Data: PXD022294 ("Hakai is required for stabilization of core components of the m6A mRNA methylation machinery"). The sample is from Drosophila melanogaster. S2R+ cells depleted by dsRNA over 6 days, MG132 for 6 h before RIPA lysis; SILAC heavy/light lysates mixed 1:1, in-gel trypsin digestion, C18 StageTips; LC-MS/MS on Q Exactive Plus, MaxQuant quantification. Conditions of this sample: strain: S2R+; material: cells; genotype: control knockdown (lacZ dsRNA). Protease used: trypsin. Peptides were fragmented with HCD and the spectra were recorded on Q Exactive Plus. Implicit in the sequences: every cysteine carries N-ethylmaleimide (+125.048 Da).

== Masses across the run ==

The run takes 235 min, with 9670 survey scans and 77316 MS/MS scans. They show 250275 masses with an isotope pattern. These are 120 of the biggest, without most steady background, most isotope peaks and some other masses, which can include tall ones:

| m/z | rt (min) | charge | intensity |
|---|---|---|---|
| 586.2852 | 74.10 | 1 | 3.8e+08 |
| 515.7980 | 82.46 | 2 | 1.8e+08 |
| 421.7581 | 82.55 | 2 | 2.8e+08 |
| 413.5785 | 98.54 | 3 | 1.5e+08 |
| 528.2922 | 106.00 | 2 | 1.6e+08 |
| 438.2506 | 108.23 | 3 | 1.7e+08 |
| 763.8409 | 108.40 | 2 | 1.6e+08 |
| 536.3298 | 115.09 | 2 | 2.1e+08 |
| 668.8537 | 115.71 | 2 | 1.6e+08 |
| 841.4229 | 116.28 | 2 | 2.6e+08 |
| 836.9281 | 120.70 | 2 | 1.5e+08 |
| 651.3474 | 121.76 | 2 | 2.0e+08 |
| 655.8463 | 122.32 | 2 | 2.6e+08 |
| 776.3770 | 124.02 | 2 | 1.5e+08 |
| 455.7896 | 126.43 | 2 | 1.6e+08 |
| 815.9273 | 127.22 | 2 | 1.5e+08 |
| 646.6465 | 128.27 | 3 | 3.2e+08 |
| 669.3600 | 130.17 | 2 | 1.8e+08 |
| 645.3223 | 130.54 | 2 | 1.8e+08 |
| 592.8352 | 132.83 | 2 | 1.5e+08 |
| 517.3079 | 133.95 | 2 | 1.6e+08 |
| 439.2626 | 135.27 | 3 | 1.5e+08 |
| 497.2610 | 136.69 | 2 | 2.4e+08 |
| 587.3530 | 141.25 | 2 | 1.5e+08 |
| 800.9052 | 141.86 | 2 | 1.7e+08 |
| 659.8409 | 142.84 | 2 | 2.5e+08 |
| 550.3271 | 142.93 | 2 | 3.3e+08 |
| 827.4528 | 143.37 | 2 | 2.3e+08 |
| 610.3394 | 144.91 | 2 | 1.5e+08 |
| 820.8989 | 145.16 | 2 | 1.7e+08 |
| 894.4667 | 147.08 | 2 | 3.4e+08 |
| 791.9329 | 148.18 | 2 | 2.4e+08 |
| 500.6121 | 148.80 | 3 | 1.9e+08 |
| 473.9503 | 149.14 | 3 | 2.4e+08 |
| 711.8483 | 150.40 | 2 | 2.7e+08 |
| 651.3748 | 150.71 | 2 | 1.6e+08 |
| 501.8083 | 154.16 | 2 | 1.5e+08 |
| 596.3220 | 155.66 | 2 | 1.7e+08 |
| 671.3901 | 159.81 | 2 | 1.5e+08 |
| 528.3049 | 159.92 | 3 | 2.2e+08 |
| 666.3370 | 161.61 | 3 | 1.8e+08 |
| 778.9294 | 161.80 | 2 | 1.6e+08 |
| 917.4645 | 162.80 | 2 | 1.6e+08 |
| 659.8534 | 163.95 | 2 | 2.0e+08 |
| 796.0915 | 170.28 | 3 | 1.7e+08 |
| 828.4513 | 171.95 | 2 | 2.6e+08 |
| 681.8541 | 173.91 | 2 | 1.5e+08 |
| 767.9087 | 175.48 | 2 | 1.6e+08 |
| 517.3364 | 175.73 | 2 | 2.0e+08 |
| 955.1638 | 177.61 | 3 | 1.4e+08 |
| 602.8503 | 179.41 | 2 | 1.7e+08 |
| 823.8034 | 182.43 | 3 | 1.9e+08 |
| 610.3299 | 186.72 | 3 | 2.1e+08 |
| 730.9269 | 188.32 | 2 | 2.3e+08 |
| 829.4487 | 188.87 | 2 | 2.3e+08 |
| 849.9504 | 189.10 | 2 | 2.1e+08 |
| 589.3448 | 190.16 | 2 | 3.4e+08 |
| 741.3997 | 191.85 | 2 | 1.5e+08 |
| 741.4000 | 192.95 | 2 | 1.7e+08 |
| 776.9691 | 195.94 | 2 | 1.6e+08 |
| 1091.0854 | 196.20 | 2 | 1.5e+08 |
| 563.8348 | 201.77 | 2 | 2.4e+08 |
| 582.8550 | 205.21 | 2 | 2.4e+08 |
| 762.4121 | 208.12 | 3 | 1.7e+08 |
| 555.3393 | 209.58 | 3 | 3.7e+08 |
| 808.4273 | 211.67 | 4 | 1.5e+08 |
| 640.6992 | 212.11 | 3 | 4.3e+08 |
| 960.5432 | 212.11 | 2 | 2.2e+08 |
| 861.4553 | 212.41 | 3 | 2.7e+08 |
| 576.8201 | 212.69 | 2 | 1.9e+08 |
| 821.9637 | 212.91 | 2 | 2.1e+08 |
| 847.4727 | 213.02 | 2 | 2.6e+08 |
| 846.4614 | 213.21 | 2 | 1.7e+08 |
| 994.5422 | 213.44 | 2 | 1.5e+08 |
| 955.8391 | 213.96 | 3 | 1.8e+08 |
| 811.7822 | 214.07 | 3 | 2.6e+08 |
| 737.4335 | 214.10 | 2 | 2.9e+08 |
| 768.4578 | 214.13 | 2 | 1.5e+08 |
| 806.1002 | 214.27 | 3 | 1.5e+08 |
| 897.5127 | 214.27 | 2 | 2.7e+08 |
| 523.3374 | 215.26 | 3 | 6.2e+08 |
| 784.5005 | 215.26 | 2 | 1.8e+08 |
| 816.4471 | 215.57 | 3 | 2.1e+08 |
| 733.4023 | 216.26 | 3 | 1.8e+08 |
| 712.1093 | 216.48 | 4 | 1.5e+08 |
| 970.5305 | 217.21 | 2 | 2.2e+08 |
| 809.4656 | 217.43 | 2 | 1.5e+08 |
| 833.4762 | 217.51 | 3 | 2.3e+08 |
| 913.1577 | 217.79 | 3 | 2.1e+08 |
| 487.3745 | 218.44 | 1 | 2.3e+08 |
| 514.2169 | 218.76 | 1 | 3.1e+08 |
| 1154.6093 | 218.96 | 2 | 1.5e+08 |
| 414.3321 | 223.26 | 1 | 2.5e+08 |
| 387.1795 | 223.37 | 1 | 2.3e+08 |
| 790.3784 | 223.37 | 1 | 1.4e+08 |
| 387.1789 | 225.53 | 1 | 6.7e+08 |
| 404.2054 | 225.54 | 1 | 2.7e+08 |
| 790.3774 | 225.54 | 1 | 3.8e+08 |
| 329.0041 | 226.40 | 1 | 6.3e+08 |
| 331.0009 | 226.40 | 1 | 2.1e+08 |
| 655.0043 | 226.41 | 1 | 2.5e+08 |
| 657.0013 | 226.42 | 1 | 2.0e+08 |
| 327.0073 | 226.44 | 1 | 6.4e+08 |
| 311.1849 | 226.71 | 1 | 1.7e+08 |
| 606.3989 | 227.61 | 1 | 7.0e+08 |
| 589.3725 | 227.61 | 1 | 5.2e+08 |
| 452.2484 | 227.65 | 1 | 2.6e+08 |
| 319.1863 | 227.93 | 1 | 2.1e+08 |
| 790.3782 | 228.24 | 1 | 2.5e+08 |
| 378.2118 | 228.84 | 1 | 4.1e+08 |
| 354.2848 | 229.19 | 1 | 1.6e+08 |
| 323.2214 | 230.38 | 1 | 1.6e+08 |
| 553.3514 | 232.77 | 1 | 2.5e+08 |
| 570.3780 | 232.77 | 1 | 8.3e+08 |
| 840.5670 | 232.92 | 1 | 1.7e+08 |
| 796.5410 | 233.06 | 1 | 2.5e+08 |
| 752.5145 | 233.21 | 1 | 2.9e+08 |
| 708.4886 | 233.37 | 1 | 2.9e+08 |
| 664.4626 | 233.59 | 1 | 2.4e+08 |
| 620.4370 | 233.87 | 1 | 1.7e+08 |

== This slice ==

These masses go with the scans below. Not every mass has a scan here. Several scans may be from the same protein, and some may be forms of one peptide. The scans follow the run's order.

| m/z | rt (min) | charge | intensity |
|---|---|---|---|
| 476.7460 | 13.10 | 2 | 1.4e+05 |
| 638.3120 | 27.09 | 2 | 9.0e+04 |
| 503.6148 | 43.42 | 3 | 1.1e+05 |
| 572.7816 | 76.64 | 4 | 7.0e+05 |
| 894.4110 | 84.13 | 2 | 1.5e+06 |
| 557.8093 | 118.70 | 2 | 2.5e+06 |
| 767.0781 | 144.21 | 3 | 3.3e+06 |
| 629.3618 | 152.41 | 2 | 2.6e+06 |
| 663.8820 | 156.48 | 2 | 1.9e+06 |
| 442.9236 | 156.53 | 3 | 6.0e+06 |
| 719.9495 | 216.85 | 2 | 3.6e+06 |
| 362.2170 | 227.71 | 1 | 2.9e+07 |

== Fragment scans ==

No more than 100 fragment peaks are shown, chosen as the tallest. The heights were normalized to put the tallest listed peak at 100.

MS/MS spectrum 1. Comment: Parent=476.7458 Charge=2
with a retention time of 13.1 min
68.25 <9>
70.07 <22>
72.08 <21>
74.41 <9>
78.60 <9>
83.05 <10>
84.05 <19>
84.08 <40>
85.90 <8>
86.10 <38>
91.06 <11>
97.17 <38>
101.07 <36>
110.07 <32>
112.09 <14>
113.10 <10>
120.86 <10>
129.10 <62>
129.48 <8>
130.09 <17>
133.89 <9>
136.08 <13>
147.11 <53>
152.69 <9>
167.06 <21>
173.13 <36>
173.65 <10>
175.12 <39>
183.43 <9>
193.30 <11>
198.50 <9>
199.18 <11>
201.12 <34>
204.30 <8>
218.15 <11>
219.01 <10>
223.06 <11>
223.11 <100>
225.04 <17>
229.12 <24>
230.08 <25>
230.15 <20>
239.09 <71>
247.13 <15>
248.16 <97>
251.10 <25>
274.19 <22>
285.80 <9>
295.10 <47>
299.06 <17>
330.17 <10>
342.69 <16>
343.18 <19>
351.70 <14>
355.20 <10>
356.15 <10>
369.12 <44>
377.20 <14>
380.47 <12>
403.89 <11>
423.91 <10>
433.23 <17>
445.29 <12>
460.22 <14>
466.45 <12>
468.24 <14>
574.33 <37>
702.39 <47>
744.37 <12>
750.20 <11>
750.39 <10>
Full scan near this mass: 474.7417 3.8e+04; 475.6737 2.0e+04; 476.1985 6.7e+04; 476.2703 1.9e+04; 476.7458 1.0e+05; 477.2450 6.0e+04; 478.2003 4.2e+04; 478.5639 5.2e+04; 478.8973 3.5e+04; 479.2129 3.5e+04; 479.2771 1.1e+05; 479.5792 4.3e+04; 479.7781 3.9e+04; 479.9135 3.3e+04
Leading candidate: SYQEAAKR
How sure: very high
Marked peaks: 223.11 (a2); 702.39 (y6); 84.08 (imm K-NH3); 175.12 (y1); 574.33 (y5); 101.07 (imm Q); 251.10 (b2); 84.05 (imm E-H2O); 343.18 (y6-NH3(2+)); 433.23 (y7(2+)); 342.69 (y6-H2O(2+)); 468.24 (precursor-NH3(2+)); 112.09 (imm R-NH3); 351.70 (y6(2+)); 136.08 (imm Y); 445.29 (y4)

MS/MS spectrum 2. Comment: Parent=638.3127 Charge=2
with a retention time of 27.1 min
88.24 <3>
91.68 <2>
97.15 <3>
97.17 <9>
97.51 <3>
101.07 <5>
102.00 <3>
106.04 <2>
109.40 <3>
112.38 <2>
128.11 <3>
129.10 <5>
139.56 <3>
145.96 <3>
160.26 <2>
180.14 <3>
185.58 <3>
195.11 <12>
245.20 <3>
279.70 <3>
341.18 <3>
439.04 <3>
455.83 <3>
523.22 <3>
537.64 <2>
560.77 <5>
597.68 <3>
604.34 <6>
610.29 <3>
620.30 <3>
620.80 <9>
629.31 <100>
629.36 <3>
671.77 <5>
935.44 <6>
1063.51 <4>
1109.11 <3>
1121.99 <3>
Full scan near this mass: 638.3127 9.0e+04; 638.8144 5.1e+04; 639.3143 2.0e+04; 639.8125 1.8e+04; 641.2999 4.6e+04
Leading candidate: not identified

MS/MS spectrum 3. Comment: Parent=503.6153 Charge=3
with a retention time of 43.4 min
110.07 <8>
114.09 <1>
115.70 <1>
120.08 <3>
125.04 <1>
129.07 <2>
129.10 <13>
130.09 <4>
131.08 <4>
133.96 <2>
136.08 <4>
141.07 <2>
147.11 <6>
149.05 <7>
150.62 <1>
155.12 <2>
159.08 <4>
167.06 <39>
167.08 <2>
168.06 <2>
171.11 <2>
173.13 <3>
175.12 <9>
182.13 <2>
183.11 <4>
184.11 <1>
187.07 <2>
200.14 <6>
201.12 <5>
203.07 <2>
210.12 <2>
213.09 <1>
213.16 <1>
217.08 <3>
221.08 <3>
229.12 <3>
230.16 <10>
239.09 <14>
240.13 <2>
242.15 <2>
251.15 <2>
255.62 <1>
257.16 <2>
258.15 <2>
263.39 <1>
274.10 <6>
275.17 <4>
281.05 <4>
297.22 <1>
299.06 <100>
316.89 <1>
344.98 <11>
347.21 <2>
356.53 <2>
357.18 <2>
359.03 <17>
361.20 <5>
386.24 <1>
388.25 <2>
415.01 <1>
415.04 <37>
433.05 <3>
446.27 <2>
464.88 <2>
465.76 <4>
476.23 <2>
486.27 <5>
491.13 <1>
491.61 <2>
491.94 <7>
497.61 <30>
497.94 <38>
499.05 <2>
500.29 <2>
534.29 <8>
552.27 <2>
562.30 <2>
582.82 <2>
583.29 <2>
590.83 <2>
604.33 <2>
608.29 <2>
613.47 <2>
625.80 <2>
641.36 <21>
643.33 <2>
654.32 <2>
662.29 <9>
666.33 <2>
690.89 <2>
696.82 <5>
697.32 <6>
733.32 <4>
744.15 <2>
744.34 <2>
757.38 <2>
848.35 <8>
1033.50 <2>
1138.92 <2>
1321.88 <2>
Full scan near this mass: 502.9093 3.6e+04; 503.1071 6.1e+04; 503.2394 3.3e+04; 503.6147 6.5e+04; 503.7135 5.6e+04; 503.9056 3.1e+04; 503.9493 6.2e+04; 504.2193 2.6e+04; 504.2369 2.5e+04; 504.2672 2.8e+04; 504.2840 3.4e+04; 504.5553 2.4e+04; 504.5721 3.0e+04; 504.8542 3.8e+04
Leading candidate: QVTLHINEDKRR
How sure: high
Marked peaks: 497.94 (precursor-NH3(3+)); 497.61 (precursor-H2O(3+)); 641.36 (y10(2+)); 230.16 (y3(2+)); 175.12 (y1); 110.07 (imm H); 534.29 (y8(2+)); 200.14 (a2); 465.76 (y7(2+)); 210.12 (b2-H2O); 590.83 (y9(2+)); 1033.50 (b9-NH3); 357.18 (int(INE)); 690.89 (y11(2+)); 562.30 (b5-NH3)

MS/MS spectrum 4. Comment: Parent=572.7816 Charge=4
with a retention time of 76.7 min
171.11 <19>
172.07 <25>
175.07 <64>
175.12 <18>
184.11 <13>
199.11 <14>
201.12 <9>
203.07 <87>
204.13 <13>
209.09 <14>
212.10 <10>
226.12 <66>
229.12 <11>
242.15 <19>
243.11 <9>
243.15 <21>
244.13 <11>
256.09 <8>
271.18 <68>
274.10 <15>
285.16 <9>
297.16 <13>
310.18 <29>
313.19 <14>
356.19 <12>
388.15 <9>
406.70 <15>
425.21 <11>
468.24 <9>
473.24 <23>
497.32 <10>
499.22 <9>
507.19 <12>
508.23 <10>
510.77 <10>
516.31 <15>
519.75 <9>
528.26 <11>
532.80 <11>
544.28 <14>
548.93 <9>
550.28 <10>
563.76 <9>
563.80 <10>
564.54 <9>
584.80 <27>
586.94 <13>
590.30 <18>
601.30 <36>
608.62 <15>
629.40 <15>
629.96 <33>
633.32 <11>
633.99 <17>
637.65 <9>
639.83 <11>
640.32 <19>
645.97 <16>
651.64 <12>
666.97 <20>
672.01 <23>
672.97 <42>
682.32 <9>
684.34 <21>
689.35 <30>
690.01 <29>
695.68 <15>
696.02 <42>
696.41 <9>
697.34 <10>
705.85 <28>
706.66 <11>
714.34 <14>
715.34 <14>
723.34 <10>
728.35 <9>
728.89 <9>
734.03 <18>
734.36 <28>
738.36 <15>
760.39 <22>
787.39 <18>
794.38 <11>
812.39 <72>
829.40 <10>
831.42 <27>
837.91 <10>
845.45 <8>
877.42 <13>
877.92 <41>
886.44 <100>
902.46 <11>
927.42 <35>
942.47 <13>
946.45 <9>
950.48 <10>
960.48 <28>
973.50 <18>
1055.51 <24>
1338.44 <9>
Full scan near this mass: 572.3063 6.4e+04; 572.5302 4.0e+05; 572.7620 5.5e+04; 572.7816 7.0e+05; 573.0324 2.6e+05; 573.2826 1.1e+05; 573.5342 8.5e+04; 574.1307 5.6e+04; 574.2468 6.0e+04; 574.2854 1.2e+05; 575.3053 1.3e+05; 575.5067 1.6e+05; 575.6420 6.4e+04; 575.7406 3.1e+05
Leading candidate: no peptide assigned

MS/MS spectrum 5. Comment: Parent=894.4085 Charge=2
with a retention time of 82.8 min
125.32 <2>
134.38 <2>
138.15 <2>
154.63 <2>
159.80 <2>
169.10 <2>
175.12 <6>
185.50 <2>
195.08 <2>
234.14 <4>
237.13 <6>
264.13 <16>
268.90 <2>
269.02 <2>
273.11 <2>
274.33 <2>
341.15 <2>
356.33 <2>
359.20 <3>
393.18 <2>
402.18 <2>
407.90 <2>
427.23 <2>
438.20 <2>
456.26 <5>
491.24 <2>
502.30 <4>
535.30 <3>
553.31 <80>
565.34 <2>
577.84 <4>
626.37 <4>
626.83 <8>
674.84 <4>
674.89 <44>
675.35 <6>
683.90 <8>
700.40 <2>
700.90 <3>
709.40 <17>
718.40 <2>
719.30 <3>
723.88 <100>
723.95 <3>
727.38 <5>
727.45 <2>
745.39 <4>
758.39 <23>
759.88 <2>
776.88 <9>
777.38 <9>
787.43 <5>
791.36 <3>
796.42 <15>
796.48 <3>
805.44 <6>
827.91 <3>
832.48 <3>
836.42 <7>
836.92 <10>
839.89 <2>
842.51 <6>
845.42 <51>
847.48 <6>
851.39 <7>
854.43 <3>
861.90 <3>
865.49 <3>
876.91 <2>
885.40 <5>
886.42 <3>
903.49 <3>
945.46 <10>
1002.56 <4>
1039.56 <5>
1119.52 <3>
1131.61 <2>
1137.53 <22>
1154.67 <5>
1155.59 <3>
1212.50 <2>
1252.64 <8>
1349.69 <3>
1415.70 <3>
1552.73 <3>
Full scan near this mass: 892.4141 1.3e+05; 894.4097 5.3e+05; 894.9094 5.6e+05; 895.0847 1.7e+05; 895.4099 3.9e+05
Leading candidate: not identified

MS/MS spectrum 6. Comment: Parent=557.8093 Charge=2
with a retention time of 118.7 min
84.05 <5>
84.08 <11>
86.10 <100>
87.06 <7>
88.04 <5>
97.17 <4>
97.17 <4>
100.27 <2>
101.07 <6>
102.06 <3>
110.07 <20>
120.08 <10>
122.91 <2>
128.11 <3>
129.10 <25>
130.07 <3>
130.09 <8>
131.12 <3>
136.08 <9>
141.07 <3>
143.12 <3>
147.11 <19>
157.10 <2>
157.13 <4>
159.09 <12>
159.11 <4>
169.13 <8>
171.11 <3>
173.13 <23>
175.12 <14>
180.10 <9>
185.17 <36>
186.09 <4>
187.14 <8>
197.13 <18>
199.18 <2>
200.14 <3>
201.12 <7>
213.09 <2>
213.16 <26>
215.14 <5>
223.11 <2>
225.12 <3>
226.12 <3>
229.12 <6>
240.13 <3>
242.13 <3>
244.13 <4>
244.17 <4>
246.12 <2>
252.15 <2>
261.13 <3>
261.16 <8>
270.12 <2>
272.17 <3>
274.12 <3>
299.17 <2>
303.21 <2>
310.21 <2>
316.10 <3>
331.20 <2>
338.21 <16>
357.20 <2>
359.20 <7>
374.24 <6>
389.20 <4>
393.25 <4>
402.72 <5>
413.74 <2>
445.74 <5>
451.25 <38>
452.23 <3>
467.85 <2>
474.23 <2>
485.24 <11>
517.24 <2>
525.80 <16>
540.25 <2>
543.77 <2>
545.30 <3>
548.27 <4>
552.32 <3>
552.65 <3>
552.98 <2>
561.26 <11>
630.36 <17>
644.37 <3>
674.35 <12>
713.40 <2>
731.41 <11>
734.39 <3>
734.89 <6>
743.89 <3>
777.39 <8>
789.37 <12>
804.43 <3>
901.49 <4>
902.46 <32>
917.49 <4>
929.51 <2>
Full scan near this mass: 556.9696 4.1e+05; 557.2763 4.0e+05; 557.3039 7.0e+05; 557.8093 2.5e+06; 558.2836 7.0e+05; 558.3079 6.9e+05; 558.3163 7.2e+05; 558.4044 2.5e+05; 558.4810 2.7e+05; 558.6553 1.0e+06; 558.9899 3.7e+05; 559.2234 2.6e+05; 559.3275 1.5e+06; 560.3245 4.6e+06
Leading candidate: LVIDISDSPR
How sure: very high
Marked peaks: 86.10 (imm L/I); 185.17 (a2); 902.46 (y8); 213.16 (b2); 175.12 (y1); 789.37 (y7); 674.35 (y6); 561.26 (y5); 359.20 (y3); 88.04 (imm D); 272.17 (y2); 474.23 (y4)

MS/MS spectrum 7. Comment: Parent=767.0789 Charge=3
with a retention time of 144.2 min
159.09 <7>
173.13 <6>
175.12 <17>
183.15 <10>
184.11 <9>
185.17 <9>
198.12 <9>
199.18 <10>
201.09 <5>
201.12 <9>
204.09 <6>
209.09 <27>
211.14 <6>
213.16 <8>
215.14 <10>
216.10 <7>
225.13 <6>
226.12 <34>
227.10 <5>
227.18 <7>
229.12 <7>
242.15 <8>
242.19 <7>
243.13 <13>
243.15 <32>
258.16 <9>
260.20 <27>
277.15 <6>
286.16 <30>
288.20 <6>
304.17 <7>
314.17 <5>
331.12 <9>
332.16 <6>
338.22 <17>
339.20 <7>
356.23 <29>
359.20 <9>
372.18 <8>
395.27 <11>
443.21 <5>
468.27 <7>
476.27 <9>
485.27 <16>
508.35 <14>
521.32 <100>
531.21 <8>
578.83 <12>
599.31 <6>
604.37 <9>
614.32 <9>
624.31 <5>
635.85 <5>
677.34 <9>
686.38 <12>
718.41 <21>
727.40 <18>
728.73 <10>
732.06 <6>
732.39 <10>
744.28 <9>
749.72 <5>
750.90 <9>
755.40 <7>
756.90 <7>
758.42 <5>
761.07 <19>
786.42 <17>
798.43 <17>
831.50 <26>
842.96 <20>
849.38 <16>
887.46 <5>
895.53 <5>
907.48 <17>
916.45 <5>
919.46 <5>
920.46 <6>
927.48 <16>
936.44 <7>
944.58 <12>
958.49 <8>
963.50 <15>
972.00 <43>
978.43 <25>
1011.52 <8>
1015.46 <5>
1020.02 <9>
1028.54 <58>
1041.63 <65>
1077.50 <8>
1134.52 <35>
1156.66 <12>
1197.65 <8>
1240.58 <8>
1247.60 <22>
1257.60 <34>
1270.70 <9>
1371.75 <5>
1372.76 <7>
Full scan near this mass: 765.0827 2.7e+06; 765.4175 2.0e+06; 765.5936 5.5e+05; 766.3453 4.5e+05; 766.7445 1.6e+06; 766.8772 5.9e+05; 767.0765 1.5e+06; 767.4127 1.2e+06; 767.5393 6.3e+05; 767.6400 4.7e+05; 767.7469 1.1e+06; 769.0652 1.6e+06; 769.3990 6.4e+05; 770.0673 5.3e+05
Leading candidate: NKLEELAETNDPLLNKSEIK at M+1
How sure: very high
Marked peaks: 521.32 (y9(2+)); 1041.63 (y9); 972.00 (y17(2+)); 226.12 (b2-NH3); 1257.60 (b11); 243.15 (b2); 356.23 (b3); 260.20 (y2); 831.50 (y7); 718.41 (y6); 842.96 (y15(2+)); 761.07 (precursor-NH3(3+)); 727.40 (b6); 798.43 (b7); 786.42 (y14(2+)); 907.48 (y16(2+)); 338.22 (b3-H2O); 927.48 (b8); 485.27 (b4); 963.50 (y17-NH3(2+)); 243.13 (int(LE)); 578.83 (y10(2+)); 944.58 (y8); 1156.66 (y10); 686.38 (y12(2+)); 215.14 (int(LE-CO)); 199.18 (int(LL-CO)); 728.73 (y19(3+)); 183.15 (int(PL-CO)); 614.32 (b5); 1020.02 (b18(2+)); 1270.70 (y11); 476.27 (y4); 604.37 (y5); 750.90 (y13(2+)); 331.12 (int(TND)); 1240.58 (b11-NH3); 372.18 (int(LEE)); 242.19 (y2-H2O); 216.10 (int(TN)); 1372.76 (y12 M+1); 339.20 (b3-NH3); 227.18 (int(LL)); 225.13 (b2-H2O); 211.14 (int(PL)); 1371.75 (y12); 443.21 (int(EELA)); 314.17 (int(ELA)); 635.85 (y11(2+)); 201.09 (int(AE))

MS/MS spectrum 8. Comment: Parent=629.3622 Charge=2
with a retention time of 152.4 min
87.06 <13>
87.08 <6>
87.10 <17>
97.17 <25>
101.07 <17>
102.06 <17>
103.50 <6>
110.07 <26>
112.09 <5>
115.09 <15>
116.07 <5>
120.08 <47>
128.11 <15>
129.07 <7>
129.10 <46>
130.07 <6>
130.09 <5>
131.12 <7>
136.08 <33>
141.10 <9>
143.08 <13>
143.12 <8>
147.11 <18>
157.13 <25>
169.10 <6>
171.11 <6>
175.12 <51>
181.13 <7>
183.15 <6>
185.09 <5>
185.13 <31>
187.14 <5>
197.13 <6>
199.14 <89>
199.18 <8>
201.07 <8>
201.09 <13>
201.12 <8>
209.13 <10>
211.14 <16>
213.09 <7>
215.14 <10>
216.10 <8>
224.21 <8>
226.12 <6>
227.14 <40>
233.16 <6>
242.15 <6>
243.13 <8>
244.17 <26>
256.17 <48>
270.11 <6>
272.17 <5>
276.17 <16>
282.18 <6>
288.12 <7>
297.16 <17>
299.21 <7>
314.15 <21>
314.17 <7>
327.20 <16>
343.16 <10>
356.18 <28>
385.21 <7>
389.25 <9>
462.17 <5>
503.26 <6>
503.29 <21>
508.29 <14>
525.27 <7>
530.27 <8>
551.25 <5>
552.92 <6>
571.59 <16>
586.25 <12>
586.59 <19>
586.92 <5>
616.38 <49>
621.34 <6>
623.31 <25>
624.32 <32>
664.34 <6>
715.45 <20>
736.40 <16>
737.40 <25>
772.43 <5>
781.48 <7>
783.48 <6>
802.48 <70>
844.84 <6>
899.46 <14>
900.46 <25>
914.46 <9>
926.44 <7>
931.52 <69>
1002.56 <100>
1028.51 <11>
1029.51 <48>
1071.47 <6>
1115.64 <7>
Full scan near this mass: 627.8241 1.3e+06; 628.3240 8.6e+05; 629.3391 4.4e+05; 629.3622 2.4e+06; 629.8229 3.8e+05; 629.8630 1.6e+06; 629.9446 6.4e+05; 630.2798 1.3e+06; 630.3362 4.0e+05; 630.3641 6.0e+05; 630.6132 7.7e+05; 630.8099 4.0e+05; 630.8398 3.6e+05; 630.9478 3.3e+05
Leading candidate: AAIAESVLNLTR
How sure: very high
Marked peaks: 1002.56 (y9); 802.48 (y7); 931.52 (y8); 175.12 (y1); 616.38 (y5); 256.17 (b3); 503.29 (y4); 715.45 (y6); 102.06 (imm E); 276.17 (y2); 327.20 (b4); 115.09 (a2); 87.06 (imm N); 143.08 (b2); 389.25 (y3); 314.17 (int(IAE)); 525.27 (b6-H2O); 1115.64 (y10); 299.21 (a4); 385.21 (int(AIAE)); 288.12 (int(AES)); 270.11 (int(AES-H2O)); 112.09 (imm R-NH3)

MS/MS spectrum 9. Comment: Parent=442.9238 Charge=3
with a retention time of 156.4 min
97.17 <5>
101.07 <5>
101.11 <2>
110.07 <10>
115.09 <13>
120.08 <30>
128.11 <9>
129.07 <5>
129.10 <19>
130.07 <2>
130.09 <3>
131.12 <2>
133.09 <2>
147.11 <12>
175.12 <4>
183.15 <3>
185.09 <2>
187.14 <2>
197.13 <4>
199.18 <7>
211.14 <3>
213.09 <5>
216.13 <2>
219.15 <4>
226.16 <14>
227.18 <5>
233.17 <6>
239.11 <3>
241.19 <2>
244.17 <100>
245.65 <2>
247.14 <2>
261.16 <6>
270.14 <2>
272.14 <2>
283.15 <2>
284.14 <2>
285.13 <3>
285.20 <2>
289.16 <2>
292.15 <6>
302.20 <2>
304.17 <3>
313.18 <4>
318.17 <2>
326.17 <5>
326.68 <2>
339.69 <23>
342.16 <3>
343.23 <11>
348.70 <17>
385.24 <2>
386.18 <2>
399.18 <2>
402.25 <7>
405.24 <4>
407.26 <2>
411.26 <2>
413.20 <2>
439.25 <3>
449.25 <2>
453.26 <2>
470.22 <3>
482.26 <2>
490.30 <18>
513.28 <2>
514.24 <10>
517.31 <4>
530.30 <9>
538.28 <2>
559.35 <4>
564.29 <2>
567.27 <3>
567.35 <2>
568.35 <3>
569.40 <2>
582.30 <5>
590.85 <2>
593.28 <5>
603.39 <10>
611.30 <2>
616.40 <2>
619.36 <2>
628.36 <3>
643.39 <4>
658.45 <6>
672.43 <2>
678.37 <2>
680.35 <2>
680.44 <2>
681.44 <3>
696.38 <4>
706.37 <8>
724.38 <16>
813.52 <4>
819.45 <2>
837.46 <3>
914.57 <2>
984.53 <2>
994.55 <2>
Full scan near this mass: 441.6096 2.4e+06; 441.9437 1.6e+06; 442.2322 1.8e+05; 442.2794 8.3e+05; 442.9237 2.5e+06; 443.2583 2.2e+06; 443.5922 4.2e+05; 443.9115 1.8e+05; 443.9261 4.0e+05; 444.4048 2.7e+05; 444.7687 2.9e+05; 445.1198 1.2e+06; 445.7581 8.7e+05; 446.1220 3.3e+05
Leading candidate: AGFHTPLLFVPK
How sure: very high
Marked peaks: 244.17 (y2); 120.08 (imm F); 129.10 (y1-H2O); 490.30 (y4); 724.38 (b7); 226.16 (y2-H2O); 147.11 (y1); 343.23 (y3); 110.07 (imm H); 603.39 (y5); 514.24 (b5); 706.37 (b7-H2O); 199.18 (int(LL-CO)); 261.16 (int(LF)); 233.17 (int(LF-CO)); 101.07 (a2); 227.18 (int(LL)); 129.07 (b2); 593.28 (b6-H2O); 219.15 (int(FV-CO)); 813.52 (y7); 696.38 (a7); 517.31 (y9-H2O(2+)); 197.13 (int(VP)); 285.13 (int(FH)); 239.11 (int(HT)); 211.14 (int(PL)); 342.16 (int(GFH)); 183.15 (int(PL-CO)); 628.36 (y11(2+)); 130.09 (y1-NH3); 837.46 (b8); 619.36 (y11-H2O(2+)); 413.20 (b4); 245.65 (y4(2+)); 386.18 (int(FHT)); 914.57 (y8); 819.45 (b8-H2O); 101.11 (imm K); 247.14 (int(FV)); 984.53 (b9); 302.20 (y5(2+)); 407.26 (y7(2+)); 449.25 (int(HTPL)); 590.85 (y10-H2O(2+)); 611.30 (b6)
Another precursor seems to contribute: KIPDLLLQINR, charge 3, m/z 441.61; its peaks: 175.12 (y1); 289.16 (y2); 402.25 (y3); 530.30 (y4); 567.35 (b5); 643.39 (y5); 680.44 (b6)

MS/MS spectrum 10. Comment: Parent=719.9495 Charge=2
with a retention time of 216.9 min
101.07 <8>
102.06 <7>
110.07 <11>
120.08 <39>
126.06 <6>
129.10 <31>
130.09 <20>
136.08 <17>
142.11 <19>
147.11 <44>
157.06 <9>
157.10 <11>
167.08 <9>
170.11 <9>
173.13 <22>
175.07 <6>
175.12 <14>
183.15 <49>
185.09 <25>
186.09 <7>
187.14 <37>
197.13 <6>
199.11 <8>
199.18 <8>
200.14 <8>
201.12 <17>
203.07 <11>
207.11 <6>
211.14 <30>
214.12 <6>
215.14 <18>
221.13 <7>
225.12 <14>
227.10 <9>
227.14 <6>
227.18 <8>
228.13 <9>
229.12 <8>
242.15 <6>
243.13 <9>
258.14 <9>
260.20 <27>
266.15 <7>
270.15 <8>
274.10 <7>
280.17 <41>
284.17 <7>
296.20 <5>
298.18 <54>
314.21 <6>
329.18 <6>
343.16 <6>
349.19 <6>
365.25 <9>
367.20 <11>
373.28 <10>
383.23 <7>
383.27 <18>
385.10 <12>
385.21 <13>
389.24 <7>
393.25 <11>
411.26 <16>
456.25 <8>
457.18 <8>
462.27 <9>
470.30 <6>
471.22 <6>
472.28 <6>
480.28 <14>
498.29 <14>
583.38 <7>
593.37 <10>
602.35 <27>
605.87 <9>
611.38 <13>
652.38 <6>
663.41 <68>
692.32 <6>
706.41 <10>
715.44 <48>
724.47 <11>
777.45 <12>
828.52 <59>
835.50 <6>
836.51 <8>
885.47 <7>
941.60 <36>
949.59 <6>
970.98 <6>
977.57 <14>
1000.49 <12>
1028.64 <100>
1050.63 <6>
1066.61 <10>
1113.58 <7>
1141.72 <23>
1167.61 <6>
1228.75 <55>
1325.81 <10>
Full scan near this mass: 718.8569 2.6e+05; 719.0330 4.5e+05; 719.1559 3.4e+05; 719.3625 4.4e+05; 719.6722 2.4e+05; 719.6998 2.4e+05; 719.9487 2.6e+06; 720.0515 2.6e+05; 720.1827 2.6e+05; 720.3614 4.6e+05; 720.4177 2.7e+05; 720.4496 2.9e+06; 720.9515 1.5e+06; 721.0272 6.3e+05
Leading candidate: LPSISLLLNDILK
How sure: very high
Marked peaks: 1028.64 (y9); 663.41 (y12(2+)); 828.52 (y7); 1228.75 (y11); 298.18 (b3); 183.15 (a2); 715.44 (y6); 147.11 (y1); 280.17 (b3-H2O); 941.60 (y8); 129.10 (y1-H2O); 211.14 (b2); 602.35 (y5); 260.20 (y2); 185.09 (int(PS)); 1141.72 (y10); 173.13 (int(SI-CO)); 130.09 (y1-NH3); 383.27 (a4); 201.12 (int(SI)); 411.26 (b4); 498.29 (b5); 480.28 (b5-H2O); 385.21 (int(PSIS)); 611.38 (b6); 393.25 (b4-H2O); 157.10 (int(PS-CO)); 724.47 (b7); 373.28 (y3); 1325.81 (y12); 593.37 (b6-H2O); 1066.61 (b10); 228.13 (int(LN)); 167.08 (int(PS-H2O)); 605.87 (y11-H2O(2+)); 200.14 (int(LN-CO)); 199.18 (int(LL-CO)); 229.12 (int(DI)); 227.18 (int(LL)); 456.25 (int(LLND)); 583.38 (a6); 314.21 (int(ISL)); 470.30 (y4-H2O); 343.16 (int(LND)); 296.20 (int(ISL-H2O))

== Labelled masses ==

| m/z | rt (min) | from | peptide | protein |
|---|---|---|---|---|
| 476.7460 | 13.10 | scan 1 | SYQEAAKR | Dip-B |
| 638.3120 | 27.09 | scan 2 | unassigned | - |
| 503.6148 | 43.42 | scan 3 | QVTLHINEDKRR | pbl |
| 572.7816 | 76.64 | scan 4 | unassigned | - |
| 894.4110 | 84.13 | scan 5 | unassigned | - |
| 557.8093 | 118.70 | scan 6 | LVIDISDSPR | pbl |
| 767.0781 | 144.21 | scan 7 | NKLEELAETNDPLLNKSEIK at M+1 | pbl |
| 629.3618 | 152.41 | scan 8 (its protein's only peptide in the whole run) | AAIAESVLNLTR | hiw (rests on one peptide) |
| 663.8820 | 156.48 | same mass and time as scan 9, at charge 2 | AGFHTPLLFVPK | Dip-B |
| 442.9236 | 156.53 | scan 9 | AGFHTPLLFVPK | Dip-B |
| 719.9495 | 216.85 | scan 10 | LPSISLLLNDILK | pbl |
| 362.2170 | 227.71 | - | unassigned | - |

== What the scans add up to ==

- Scans 1 and 9: 2 peptides of Dipeptidase B, isoform A (Dip-B, Q9VFQ9). These scans cover residues 83-90 and 98-109 of its 508 residues.
- Scans 3, 6, 7 and 10: 4 peptides of Pebble, isoform B (pbl, Q8IQ97). These scans cover residues 872-891, 992-1004, 1025-1036 and 1128-1137 of its 1311 residues.